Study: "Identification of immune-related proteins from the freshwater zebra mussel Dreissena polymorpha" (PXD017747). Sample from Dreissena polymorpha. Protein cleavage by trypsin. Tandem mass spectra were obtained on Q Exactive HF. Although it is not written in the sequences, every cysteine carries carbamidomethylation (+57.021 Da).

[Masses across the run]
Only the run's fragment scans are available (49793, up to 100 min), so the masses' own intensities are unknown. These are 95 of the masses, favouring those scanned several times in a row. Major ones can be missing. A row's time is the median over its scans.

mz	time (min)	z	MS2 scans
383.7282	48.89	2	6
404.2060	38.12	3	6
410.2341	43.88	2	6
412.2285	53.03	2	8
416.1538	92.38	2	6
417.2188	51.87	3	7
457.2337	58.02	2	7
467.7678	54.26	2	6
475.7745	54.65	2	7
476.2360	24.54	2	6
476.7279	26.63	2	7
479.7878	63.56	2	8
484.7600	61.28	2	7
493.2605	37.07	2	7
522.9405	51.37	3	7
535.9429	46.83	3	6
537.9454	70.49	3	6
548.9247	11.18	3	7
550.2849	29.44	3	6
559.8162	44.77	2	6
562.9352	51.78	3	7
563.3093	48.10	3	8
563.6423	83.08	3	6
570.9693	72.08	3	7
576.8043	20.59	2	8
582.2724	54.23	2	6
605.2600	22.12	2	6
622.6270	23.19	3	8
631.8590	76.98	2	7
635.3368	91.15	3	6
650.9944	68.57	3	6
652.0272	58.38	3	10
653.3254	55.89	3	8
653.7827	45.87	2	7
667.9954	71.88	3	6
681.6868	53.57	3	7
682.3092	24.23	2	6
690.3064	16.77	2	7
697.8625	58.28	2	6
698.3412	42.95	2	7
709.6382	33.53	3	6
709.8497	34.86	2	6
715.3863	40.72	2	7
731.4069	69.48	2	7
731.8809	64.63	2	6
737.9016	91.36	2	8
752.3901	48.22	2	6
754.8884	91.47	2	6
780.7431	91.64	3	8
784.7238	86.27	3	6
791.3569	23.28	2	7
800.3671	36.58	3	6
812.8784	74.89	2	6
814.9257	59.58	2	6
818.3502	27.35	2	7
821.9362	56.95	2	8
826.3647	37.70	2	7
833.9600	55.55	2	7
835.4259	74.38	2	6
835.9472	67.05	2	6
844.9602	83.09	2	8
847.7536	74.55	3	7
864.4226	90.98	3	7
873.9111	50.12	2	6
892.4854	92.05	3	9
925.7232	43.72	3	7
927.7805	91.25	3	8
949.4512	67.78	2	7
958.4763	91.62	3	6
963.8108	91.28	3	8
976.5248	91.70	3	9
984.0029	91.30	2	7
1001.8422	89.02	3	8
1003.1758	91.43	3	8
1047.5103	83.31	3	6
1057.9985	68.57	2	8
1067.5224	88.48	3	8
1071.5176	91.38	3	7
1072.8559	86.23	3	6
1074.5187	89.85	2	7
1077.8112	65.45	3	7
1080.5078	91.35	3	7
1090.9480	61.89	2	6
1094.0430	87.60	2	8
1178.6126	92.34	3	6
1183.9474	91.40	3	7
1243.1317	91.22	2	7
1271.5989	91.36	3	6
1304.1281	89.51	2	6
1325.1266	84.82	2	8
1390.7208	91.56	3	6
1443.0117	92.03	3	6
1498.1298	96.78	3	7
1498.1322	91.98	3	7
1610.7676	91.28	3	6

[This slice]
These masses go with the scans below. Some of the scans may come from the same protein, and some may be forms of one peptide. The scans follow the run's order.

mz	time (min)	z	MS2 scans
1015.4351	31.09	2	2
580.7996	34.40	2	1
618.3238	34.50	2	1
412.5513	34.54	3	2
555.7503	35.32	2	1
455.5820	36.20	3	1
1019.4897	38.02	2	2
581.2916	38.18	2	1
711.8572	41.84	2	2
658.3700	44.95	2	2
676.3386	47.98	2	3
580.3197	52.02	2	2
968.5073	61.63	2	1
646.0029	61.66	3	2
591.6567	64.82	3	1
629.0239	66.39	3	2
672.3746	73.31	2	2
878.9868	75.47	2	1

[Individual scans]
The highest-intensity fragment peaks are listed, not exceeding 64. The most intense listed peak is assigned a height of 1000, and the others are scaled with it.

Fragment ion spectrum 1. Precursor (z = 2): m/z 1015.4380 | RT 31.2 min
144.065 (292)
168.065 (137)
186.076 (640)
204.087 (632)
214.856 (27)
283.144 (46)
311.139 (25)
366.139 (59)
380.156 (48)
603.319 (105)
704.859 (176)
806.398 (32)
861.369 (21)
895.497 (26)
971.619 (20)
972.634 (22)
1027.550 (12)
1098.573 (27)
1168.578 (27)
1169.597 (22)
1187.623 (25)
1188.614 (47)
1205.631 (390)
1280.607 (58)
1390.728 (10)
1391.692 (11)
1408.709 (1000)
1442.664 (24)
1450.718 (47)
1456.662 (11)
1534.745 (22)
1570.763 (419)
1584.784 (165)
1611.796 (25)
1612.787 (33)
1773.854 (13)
Sequence: no confident match

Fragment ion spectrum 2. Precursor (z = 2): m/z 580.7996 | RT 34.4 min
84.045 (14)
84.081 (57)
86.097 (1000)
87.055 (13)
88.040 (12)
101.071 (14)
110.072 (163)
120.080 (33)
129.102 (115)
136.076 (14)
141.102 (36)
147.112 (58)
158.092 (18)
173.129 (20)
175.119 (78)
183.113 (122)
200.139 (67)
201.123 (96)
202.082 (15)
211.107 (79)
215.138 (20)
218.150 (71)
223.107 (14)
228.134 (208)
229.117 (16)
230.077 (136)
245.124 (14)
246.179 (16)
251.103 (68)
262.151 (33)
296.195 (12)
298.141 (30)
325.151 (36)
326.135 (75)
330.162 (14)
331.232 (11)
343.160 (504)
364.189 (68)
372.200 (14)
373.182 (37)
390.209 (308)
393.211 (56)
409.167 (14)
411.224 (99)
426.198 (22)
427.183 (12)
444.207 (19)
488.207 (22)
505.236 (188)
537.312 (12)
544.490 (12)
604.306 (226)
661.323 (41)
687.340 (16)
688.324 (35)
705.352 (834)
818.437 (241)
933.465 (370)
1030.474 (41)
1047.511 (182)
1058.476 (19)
Sequence: INDITVDQSR
Probability: 0.99
Ions assigned: 175.12 = y1, 262.15 = y2, 390.21 = y3, 505.24 = y4, 604.31 = y5, 705.35 = y6, 818.44 = y7, 933.47 = y8, 1047.51 = y9, 228.13 = b2, 343.16 = b3, 158.09 = y1-17, 245.12 = y2-17, 372.20 = y3-18, 373.18 = y3-17, 488.21 = y4-17, 687.34 = y6-18, 688.32 = y6-17, 1030.47 = y9-17, 211.11 = b2-17, 325.15 = b3-18, 326.14 = b3-17, 200.14 = a2, 173.13 = internal-TV-28, 183.11 = internal-TV-18, 201.12 = internal-TV, 202.08 = internal-ND-28, 215.14 = internal-IT, 229.12 = internal-DI, 230.08 = internal-ND, 444.21 = internal-NDIT, 84.05 = immonium Q-17, 86.10 = immonium L/I, 87.06 = immonium N, 88.04 = immonium D, 101.07 = immonium Q

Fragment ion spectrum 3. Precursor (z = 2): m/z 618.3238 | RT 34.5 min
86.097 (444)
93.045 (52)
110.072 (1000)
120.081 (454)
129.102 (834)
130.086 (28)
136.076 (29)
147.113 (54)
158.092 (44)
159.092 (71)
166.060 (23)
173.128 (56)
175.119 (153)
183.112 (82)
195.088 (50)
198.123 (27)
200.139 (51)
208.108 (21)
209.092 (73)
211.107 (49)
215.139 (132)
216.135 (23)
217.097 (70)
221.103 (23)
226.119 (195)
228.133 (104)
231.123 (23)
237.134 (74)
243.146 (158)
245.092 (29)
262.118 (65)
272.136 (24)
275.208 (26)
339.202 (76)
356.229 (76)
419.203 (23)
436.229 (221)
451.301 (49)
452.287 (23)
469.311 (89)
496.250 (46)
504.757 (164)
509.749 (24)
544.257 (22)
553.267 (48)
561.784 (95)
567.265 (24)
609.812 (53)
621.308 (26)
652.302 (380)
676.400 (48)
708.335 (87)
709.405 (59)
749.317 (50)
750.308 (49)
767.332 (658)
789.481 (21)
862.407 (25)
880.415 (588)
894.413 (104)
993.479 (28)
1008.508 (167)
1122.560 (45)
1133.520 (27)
Sequence: INKLDTDFNR
Probability: 0.99
Ions assigned: 175.12 = y1, 436.23 = y3, 652.30 = y5, 767.33 = y6, 880.42 = y7, 1008.51 = y8, 504.76 = y8^2, 1122.56 = y9, 561.78 = y9^2, 228.13 = b2, 356.23 = b3, 469.31 = b4, 158.09 = y1-17, 272.14 = y2-17, 419.20 = y3-17, 749.32 = y6-18, 750.31 = y6-17, 862.41 = y7-18, 496.25 = y8-17^2, 553.27 = y9-17^2, 211.11 = b2-17, 339.20 = b3-17, 451.30 = b4-18, 452.29 = b4-17, 200.14 = a2, 609.81 = parent-17^2, 243.15 = internal-NK, 262.12 = internal-FN, 86.10 = immonium L/I, 120.08 = immonium F

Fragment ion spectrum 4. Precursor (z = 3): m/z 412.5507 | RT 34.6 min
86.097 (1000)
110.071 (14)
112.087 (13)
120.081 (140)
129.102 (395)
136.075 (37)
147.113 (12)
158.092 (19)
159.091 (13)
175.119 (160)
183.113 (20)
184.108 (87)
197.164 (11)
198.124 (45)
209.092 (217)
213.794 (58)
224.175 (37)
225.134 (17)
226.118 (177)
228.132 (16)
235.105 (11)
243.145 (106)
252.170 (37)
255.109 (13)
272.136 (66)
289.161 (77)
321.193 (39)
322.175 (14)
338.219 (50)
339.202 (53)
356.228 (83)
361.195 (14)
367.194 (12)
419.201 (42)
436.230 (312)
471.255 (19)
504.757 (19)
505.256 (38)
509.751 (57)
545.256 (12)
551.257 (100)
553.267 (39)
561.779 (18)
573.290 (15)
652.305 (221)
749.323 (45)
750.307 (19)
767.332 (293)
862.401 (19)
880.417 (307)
Same neutral mass as scan 3, at another charge and at about the same time. The peaks in common include that scan's b3, y1, y3, y5, y6, y7, y8^2 and y9^2.
Sequence: INKLDTDFNR
Probability: 0.99
Ions assigned: 175.12 = y1, 289.16 = y2, 436.23 = y3, 551.26 = y4, 652.31 = y5, 767.33 = y6, 880.42 = y7, 504.76 = y8^2, 561.78 = y9^2, 228.13 = b2, 356.23 = b3, 158.09 = y1-17, 272.14 = y2-17, 419.20 = y3-17, 749.32 = y6-18, 750.31 = y6-17, 862.40 = y7-18, 553.27 = y9-17^2, 338.22 = b3-18, 339.20 = b3-17, 243.15 = internal-NK, 471.26 = internal-NKLD, 86.10 = immonium L/I, 112.09 = immonium R-17, 120.08 = immonium F

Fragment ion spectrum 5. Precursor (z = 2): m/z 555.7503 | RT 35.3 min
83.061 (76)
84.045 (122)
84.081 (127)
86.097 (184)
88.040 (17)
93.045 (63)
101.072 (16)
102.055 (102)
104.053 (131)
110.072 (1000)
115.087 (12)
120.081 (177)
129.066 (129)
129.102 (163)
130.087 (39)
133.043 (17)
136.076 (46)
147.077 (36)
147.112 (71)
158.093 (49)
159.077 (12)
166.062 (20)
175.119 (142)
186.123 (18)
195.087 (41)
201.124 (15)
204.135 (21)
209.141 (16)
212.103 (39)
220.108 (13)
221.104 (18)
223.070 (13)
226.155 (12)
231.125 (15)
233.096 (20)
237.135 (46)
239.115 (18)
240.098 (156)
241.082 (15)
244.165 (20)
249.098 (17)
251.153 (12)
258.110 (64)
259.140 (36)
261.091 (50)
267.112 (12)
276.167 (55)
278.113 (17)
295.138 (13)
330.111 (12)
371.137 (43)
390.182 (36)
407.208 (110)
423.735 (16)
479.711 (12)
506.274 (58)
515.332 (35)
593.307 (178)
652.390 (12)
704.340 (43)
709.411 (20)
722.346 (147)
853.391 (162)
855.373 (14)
Sequence: EQMESVMTR
Probability: 0.99
Ions assigned: 175.12 = y1, 276.17 = y2, 407.21 = y3, 506.27 = y4, 593.31 = y5, 722.35 = y6, 853.39 = y7, 258.11 = b2, 158.09 = y1-17, 259.14 = y2-17, 390.18 = y3-17, 704.34 = y6-18, 240.10 = b2-18, 241.08 = b2-17, 371.14 = b3-18, 102.06 = a1, 84.05 = immonium E-18, 101.07 = immonium Q, 104.05 = immonium M

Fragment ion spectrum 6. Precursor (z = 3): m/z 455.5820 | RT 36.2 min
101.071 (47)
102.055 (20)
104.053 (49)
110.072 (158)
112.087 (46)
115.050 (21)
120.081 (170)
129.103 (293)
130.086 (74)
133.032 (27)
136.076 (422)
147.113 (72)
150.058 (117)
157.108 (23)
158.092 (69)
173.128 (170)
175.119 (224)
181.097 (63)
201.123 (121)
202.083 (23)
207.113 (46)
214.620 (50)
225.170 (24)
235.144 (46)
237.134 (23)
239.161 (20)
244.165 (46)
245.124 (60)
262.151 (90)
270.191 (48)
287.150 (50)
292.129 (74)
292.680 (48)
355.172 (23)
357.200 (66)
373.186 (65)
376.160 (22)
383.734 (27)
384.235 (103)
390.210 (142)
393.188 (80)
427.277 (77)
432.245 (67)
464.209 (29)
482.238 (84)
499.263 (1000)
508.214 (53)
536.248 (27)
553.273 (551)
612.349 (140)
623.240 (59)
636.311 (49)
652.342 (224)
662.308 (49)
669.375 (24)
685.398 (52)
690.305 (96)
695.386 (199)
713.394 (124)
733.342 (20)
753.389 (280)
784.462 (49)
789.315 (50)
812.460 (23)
Sequence: RINDITVYQSR
Probability: 0.99
Ions assigned: 175.12 = y1, 262.15 = y2, 390.21 = y3, 553.27 = y4, 652.34 = y5, 753.39 = y6, 270.19 = b2, 384.24 = b3, 499.26 = b4, 612.35 = b5, 713.39 = b6, 357.20 = b6^2, 812.46 = b7, 157.11 = y1-18, 158.09 = y1-17, 245.12 = y2-17, 373.19 = y3-17, 536.25 = y4-17, 482.24 = b4-17, 695.39 = b6-18, 685.40 = a6, 173.13 = internal-TV-28, 201.12 = internal-TV, 292.13 = internal-YQ, 101.07 = immonium Q, 112.09 = immonium R-17, 136.08 = immonium Y

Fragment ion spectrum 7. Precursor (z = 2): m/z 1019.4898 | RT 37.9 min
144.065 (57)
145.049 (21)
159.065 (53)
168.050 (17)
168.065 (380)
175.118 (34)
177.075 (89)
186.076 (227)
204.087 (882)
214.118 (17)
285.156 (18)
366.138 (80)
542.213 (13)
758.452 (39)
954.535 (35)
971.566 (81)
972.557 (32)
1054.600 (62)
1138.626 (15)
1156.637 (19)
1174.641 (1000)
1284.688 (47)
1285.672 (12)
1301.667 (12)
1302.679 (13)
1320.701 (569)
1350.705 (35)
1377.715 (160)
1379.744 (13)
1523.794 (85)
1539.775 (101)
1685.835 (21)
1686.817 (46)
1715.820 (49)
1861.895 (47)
Sequence: unassigned

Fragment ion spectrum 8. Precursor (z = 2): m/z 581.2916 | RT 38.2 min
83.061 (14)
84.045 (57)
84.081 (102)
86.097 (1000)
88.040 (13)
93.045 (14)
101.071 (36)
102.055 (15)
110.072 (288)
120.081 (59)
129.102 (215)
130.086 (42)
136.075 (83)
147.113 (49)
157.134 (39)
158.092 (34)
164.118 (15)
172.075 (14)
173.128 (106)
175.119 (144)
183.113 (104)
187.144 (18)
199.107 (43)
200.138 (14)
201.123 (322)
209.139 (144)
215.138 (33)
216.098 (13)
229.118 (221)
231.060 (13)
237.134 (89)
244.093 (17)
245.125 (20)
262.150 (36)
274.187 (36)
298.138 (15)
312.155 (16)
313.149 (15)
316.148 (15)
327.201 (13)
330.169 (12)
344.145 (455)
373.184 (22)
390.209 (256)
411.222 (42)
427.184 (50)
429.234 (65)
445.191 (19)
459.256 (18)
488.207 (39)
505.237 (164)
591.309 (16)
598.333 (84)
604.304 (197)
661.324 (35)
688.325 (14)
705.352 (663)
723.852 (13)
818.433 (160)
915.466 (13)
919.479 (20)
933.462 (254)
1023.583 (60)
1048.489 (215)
Relative to scan 2, this peptide measures about 0.98 Da heavier. Shared peaks include that scan's y1, y2, y3, y4, y5, y6, y7 and y8. Shifted by that mass: scan 2's b2 to 229.12, b3 to 344.15, y9 to 1048.49.
Sequence: IN(+0.98)DITVDQSR
Probability: 0.99
Ions assigned: 175.12 = y1, 262.15 = y2, 390.21 = y3, 505.24 = y4, 604.30 = y5, 705.35 = y6, 818.43 = y7, 933.46 = y8, 1048.49 = y9, 229.12 = b2, 344.15 = b3, 158.09 = y1-17, 245.13 = y2-17, 373.18 = y3-17, 488.21 = y4-17, 688.33 = y6-17, 201.12 = a2, 316.15 = a3, 187.14 = internal-IT-28, 215.14 = internal-IT, 216.10 = internal-QS, 231.06 = internal-N(+0.98)D, 244.09 = internal-DQ, 429.23 = internal-DITV, 445.19 = internal-N(+0.98)DIT, 84.05 = immonium Q-17, 86.10 = immonium L/I, 88.04 = immonium D, 101.07 = immonium Q

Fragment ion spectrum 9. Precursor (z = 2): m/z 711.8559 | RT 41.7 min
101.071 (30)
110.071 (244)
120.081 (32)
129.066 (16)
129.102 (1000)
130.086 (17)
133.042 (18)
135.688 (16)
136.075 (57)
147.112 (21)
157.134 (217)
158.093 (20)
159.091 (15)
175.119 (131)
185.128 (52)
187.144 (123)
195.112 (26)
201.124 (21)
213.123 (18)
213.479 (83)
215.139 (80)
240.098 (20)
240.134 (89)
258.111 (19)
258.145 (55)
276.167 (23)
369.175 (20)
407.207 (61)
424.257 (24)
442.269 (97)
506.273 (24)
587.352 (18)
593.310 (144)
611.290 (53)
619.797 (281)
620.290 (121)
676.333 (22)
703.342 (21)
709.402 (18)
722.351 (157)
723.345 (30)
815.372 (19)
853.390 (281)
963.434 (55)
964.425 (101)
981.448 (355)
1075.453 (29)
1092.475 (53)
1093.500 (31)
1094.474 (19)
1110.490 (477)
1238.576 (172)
Relative to scan 5, this peptide measures about 312.21 Da heavier. Recurring here: that scan's y1, y2, y3, y4, y5, y6 and y7.
Sequence: AIKEQMESVMTR
Probability: 0.99
Ions assigned: 175.12 = y1, 276.17 = y2, 407.21 = y3, 506.27 = y4, 593.31 = y5, 722.35 = y6, 853.39 = y7, 981.45 = y8, 1110.49 = y9, 1238.58 = y10, 619.80 = y10^2, 676.33 = y11^2, 185.13 = b2, 442.27 = b4, 158.09 = y1-17, 963.43 = y8-18, 964.43 = y8-17, 1092.48 = y9-18, 424.26 = b4-18, 157.13 = a2, 703.34 = parent-17^2, 240.13 = internal-KE-18, 258.15 = internal-KE, 101.07 = immonium Q

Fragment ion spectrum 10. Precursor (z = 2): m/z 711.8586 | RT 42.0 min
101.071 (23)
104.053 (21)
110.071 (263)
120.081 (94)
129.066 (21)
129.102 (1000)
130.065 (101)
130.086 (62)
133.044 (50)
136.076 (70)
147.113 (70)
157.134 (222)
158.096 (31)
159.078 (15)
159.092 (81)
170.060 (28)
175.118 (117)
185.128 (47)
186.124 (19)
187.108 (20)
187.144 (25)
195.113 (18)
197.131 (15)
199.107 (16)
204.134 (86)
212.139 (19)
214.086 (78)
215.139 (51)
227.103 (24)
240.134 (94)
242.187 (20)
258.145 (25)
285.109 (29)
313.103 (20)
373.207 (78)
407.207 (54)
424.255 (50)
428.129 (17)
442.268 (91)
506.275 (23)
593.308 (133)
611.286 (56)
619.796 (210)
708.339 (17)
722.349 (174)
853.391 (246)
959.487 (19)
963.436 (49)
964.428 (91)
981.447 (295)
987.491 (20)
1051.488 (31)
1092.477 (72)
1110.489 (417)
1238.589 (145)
Same precursor as scan 9 and at about the same time. The peaks in common include scan 9's y4, y5, y6, y7, y8, y9, y10 and y10^2.
Sequence: AIKEQMESVMTR
Probability: 0.99
Ions assigned: 175.12 = y1, 407.21 = y3, 506.28 = y4, 593.31 = y5, 722.35 = y6, 853.39 = y7, 981.45 = y8, 1110.49 = y9, 1238.59 = y10, 619.80 = y10^2, 185.13 = b2, 442.27 = b4, 963.44 = y8-18, 964.43 = y8-17, 1092.48 = y9-18, 611.29 = y10-17^2, 424.26 = b4-18, 157.13 = a2, 187.11 = internal-SV, 240.13 = internal-KE-18, 242.19 = internal-IK, 258.15 = internal-KE, 101.07 = immonium Q, 104.05 = immonium M

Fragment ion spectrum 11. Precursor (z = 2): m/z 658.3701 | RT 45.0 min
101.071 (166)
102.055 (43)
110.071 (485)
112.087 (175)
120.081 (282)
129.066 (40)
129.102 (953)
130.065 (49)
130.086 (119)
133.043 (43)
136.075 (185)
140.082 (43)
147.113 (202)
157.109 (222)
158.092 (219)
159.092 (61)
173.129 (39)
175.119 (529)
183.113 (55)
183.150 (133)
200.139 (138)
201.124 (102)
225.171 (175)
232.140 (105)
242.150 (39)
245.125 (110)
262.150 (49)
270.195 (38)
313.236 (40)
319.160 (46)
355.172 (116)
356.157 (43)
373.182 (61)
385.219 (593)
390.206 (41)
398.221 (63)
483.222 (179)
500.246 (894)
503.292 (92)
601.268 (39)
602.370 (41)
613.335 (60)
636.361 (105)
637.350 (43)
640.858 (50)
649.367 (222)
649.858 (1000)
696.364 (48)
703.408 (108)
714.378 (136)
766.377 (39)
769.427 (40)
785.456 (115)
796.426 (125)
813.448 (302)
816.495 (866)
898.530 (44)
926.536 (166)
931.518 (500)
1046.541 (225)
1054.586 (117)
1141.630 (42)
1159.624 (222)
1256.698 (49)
Sequence: RIDDITVIQSR
Probability: 0.99
Ions assigned: 175.12 = y1, 262.15 = y2, 390.21 = y3, 503.29 = y4, 602.37 = y5, 703.41 = y6, 816.50 = y7, 931.52 = y8, 1046.54 = y9, 1159.62 = y10, 270.20 = b2, 385.22 = b3, 500.25 = b4, 613.34 = b5, 714.38 = b6, 813.45 = b7, 926.54 = b8, 1054.59 = b9, 1141.63 = b10, 157.11 = y1-18, 158.09 = y1-17, 245.13 = y2-17, 373.18 = y3-17, 483.22 = b4-17, 696.36 = b6-18, 796.43 = b7-17, 398.22 = b7-18^2, 785.46 = a7, 898.53 = a8, 649.37 = parent-18^2, 649.86 = parent-17^2, 173.13 = internal-TV-28, 183.11 = internal-TV-18, 201.12 = internal-TV, 242.15 = internal-IQ, 101.07 = immonium Q, 112.09 = immonium R-17

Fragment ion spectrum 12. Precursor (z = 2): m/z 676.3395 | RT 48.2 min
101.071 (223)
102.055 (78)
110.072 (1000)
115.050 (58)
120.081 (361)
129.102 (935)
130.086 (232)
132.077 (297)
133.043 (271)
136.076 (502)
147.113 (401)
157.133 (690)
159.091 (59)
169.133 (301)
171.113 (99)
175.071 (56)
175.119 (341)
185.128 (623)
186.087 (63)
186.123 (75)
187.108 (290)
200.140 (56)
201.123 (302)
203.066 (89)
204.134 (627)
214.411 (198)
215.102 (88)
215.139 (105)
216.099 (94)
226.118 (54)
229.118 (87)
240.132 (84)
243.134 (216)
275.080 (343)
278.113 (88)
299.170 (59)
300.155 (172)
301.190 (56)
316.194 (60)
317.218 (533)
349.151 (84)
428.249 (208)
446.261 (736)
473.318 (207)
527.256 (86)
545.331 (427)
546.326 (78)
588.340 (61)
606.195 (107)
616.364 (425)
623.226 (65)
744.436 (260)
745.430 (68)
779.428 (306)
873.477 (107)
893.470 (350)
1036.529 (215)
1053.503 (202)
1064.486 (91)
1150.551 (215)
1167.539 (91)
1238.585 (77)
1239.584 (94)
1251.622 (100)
Sequence: no confident match

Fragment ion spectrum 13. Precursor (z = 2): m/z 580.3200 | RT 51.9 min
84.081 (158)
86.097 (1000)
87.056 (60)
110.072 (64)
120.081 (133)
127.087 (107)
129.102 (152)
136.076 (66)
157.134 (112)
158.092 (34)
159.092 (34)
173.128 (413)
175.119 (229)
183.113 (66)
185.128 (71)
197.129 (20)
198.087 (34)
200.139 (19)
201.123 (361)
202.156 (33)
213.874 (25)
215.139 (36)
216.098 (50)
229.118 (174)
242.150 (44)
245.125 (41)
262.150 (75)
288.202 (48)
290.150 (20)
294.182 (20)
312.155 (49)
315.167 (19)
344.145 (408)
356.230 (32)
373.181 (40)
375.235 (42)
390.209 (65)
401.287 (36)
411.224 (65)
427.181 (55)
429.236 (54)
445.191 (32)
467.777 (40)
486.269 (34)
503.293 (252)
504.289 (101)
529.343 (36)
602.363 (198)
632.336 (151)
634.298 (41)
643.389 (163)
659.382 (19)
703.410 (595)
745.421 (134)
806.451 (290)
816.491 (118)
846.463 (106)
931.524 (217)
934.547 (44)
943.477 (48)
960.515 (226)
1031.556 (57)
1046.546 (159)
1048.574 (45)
Relative to scan 11, this peptide measures about 156.10 Da lighter. The peaks in common include scan 11's y2, y3, y4, y5, y6, y7, y8 and y9. Moved by the same mass: scan 11's b3 to 229.12 (b2 here), b4 to 344.15 (b3 here).
Sequence: IDDITVIQSR
Probability: 0.99
Ions assigned: 175.12 = y1, 262.15 = y2, 390.21 = y3, 503.29 = y4, 602.36 = y5, 703.41 = y6, 816.49 = y7, 931.52 = y8, 1046.55 = y9, 229.12 = b2, 344.15 = b3, 158.09 = y1-17, 245.13 = y2-17, 373.18 = y3-17, 486.27 = y4-17, 201.12 = a2, 197.13 = internal-IT-18, 198.09 = internal-QS-18, 215.14 = internal-IT, 216.10 = internal-QS, 242.15 = internal-IQ, 429.24 = internal-DITV, 445.19 = internal-DDIT, 86.10 = immonium L/I

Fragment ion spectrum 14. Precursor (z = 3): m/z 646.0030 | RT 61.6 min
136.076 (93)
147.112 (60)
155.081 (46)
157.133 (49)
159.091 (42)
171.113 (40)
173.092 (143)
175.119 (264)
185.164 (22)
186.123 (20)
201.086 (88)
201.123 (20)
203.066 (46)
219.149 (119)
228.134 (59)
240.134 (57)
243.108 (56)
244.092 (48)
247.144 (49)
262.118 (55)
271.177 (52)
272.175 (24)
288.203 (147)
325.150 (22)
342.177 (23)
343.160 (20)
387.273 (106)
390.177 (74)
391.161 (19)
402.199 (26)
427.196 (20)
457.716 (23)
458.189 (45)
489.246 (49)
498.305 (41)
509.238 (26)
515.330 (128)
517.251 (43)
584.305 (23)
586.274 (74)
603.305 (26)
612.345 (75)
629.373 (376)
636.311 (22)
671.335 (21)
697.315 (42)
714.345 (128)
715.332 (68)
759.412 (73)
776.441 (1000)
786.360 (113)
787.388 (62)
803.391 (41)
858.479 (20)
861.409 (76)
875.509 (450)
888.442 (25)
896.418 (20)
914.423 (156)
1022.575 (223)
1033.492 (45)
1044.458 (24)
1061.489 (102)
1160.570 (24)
Sequence: AEKGPTSDQFVFNQVIR
Probability: 0.99
Ions assigned: 175.12 = y1, 288.20 = y2, 387.27 = y3, 515.33 = y4, 629.37 = y5, 776.44 = y6, 875.51 = y7, 1022.58 = y8, 201.09 = b2, 584.31 = b6, 671.34 = b7, 786.36 = b8, 914.42 = b9, 457.72 = b9^2, 1061.49 = b10, 271.18 = y2-17, 498.31 = y4-17, 612.35 = y5-17, 759.41 = y6-17, 858.48 = y7-17, 896.42 = b9-18, 1044.46 = b10-17, 173.09 = a2, 1033.49 = a10, 155.08 = internal-GP, 186.12 = internal-KG, 203.07 = internal-SD, 219.15 = internal-FV-28, 228.13 = internal-QV, 243.11 = internal-NQ, 244.09 = internal-DQ, 247.14 = internal-FV, 262.12 = internal-FN, 342.18 = internal-NQV, 343.16 = internal-GPTS, 390.18 = internal-FNQ, 391.16 = internal-DQF, 489.25 = internal-VFNQ

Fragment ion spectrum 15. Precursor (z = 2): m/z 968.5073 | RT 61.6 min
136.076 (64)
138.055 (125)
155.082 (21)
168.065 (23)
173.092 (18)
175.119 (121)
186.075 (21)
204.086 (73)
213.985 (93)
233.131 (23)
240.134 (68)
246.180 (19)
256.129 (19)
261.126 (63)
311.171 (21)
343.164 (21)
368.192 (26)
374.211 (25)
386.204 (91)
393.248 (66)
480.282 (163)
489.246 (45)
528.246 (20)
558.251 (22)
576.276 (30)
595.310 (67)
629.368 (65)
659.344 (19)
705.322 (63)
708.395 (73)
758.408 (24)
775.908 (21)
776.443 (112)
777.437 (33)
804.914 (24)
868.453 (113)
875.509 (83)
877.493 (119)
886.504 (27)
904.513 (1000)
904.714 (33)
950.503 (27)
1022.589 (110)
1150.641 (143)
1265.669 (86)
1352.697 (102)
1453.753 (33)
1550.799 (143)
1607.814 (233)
Same neutral mass as scan 14, in a different charge state and at about the same time. The peaks in common include that scan's y1, y5, y6, y7 and y8.
Sequence: AEKGPTSDQFVFNQVIR
Probability: 0.90
Ions assigned: 175.12 = y1, 629.37 = y5, 776.44 = y6, 875.51 = y7, 1022.59 = y8, 1150.64 = y9, 1265.67 = y10, 1352.70 = y11, 1453.75 = y12, 1550.80 = y13, 775.91 = y13^2, 1607.81 = y14, 868.45 = y15^2, 386.20 = b4, 311.17 = b3-18, 368.19 = b4-18, 173.09 = a2, 256.13 = internal-GPT, 343.16 = internal-GPTS, 489.25 = internal-VFNQ

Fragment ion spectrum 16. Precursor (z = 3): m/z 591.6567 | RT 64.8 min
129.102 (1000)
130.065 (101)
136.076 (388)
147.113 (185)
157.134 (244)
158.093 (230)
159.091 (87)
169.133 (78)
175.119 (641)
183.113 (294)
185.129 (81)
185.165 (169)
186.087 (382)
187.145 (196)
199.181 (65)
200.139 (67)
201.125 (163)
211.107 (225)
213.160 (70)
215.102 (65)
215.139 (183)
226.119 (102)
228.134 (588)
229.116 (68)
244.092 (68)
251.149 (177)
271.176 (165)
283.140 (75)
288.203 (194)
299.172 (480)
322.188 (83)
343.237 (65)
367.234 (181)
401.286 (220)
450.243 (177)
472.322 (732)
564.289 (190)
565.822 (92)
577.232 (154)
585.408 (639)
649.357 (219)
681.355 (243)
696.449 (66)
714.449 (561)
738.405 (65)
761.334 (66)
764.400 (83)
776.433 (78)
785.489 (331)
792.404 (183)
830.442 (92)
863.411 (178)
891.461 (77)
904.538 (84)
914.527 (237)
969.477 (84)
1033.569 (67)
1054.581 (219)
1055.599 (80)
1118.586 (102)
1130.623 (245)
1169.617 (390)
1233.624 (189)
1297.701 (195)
Sequence: INAIKDGM(+15.99)EAEIALLR
Probability: 0.99
Ions assigned: 175.12 = y1, 288.20 = y2, 401.29 = y3, 472.32 = y4, 585.41 = y5, 714.45 = y6, 785.49 = y7, 914.53 = y8, 1118.59 = y10, 1233.62 = y11, 681.36 = y12^2, 830.44 = y15^2, 228.13 = b2, 299.17 = b3, 158.09 = y1-17, 696.45 = y6-18, 1169.62 = y11-64, 649.36 = y12-64^2, 211.11 = b2-17, 200.14 = a2, 271.18 = a3, 157.13 = internal-AI-28, 185.13 = internal-AI, 186.09 = internal-NA

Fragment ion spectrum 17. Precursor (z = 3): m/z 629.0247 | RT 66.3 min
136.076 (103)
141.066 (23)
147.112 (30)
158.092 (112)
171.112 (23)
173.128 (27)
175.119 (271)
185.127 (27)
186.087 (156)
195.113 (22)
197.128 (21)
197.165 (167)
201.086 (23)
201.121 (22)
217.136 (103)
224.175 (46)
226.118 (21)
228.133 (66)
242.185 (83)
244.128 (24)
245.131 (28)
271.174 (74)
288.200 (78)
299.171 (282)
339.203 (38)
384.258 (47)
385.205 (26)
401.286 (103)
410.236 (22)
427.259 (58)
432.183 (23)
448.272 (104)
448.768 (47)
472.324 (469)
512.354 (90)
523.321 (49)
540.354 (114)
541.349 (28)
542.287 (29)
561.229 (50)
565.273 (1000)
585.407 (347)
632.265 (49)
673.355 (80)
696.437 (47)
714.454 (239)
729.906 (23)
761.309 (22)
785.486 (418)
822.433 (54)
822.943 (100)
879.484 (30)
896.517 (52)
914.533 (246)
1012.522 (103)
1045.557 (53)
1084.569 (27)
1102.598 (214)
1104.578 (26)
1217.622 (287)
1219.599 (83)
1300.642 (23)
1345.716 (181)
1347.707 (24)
Against scan 16, the neutral mass is about 112.10 Da heavier. Shared peaks include that scan's y1, y2, y3, y4, y5, y6, y7 and y8. Moved by the same mass: scan 16's y11 to 1345.72 (y12 here).
Sequence: KINAIKDGMEAEIALLR
Probability: 0.99
Ions assigned: 175.12 = y1, 288.20 = y2, 401.29 = y3, 472.32 = y4, 585.41 = y5, 714.45 = y6, 785.49 = y7, 914.53 = y8, 1045.56 = y9, 1102.60 = y10, 1217.62 = y11, 1345.72 = y12, 673.36 = y12^2, 729.91 = y13^2, 822.43 = y15^2, 242.19 = b2, 427.26 = b4, 540.35 = b5, 1300.64 = b12, 158.09 = y1-17, 271.17 = y2-17, 384.26 = y3-17, 696.44 = y6-18, 896.52 = y8-18, 448.77 = y8-18^2, 1084.57 = y10-18, 224.18 = b2-18, 339.20 = b3-17, 410.24 = b4-17, 523.32 = b5-17, 542.29 = b10-17^2, 512.35 = a5, 185.13 = internal-AI, 186.09 = internal-NA, 201.09 = internal-EA, 228.13 = internal-IN, 244.13 = internal-KD, 299.17 = internal-INA, 385.21 = internal-AEIA

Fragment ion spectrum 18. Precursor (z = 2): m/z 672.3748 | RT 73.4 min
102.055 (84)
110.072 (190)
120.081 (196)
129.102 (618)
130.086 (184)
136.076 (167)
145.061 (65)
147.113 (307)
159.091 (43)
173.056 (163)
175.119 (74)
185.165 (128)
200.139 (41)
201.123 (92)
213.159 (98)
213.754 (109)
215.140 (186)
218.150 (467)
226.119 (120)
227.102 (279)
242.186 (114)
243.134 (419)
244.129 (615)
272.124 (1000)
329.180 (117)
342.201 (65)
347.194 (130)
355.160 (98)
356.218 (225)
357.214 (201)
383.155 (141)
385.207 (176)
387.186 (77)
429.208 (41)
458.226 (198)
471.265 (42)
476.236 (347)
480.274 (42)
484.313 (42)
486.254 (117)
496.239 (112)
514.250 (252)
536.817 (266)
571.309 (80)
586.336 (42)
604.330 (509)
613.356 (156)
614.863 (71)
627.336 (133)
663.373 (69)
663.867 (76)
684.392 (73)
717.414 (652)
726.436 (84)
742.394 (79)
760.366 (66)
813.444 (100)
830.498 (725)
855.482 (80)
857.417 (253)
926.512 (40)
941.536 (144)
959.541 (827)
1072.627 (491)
Sequence: unidentified

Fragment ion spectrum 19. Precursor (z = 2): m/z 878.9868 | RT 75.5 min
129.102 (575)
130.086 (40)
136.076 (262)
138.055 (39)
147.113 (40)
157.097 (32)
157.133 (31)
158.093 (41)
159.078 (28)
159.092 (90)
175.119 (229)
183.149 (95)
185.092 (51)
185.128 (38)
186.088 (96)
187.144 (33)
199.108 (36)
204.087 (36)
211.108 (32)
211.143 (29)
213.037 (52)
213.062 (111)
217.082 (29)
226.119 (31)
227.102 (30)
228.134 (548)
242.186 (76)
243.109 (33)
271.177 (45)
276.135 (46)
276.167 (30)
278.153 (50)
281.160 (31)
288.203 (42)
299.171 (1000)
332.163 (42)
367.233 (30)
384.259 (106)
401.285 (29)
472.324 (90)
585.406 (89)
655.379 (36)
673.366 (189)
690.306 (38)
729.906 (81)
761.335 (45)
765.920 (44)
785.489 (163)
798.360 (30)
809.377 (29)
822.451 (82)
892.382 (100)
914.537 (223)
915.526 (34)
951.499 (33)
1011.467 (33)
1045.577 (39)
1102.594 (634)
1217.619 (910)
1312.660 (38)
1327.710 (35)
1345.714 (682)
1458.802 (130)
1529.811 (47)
Compared with scan 16, this peptide measures about 15.99 Da lighter. The peaks in common include scan 16's b3, y1, y2, y3, y4, y5, y7 and y8. Moved by the same mass, divided by the ion's charge: scan 16's y10 to 1102.59, y11 to 1217.62, y12^2 to 673.37, y15^2 to 822.45.
Sequence: INAIKDGMEAEIALLR
Probability: 0.99
Ions assigned: 175.12 = y1, 288.20 = y2, 401.29 = y3, 472.32 = y4, 585.41 = y5, 785.49 = y7, 914.54 = y8, 1045.58 = y9, 1102.59 = y10, 1217.62 = y11, 1345.71 = y12, 673.37 = y12^2, 1458.80 = y13, 729.91 = y13^2, 822.45 = y15^2, 228.13 = b2, 299.17 = b3, 655.38 = b6, 158.09 = y1-17, 384.26 = y3-17, 1327.71 = y12-18, 211.11 = b2-17, 281.16 = b3-18, 271.18 = a3, 157.13 = internal-AI-28, 185.13 = internal-AI, 186.09 = internal-NA, 242.19 = internal-IK

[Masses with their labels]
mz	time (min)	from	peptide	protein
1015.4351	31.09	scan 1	not assigned	-
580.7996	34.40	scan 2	INDITVDQSR	C-type lectin domain-containing protein (A0A9D4R7X0)
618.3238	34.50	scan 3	INKLDTDFNR	C-type lectin domain-containing protein (A0A9D4R7X0)
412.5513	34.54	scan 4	INKLDTDFNR	C-type lectin domain-containing protein (A0A9D4R7X0)
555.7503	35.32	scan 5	EQMESVMTR	C-type lectin domain-containing protein (A0A9D4R7X0)
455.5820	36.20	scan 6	RINDITVYQSR	C-type lectin domain-containing protein (A0A9D4R7X0)
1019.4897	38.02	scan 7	not assigned	-
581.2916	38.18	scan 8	IN(+0.98)DITVDQSR	C-type lectin domain-containing protein (A0A9D4R7X0)
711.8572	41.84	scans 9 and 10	AIKEQMESVMTR	C-type lectin domain-containing protein (A0A9D4R7X0)
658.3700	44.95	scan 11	RIDDITVIQSR	C-type lectin domain-containing protein (A0A9D4R7X0)
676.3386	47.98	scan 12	not assigned	-
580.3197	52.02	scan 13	IDDITVIQSR	C-type lectin domain-containing protein (A0A9D4R7X0)
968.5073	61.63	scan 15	AEKGPTSDQFVFNQVIR	C-type lectin domain-containing protein (A0A9D4R7X0)
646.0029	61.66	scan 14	AEKGPTSDQFVFNQVIR	C-type lectin domain-containing protein (A0A9D4R7X0)
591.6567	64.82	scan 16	INAIKDGM(+15.99)EAEIALLR	C-type lectin domain-containing protein (A0A9D4R7X0)
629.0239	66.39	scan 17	KINAIKDGMEAEIALLR	C-type lectin domain-containing protein (A0A9D4R7X0)
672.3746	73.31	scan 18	not assigned	-
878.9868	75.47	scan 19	INAIKDGMEAEIALLR	C-type lectin domain-containing protein (A0A9D4R7X0)

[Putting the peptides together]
- Scans 2, 3, 4, 5, 6, 8, 9, 10, 11, 13, 14, 15, 16, 17 and 19: 10 peptides of C-type lectin domain-containing protein (DPMN_100969, A0A9D4R7X0). These scans cover residues 29-45, 80-96, 148-157, 161-172, 206-216, 282-292 and 336-345 of its 525 residues.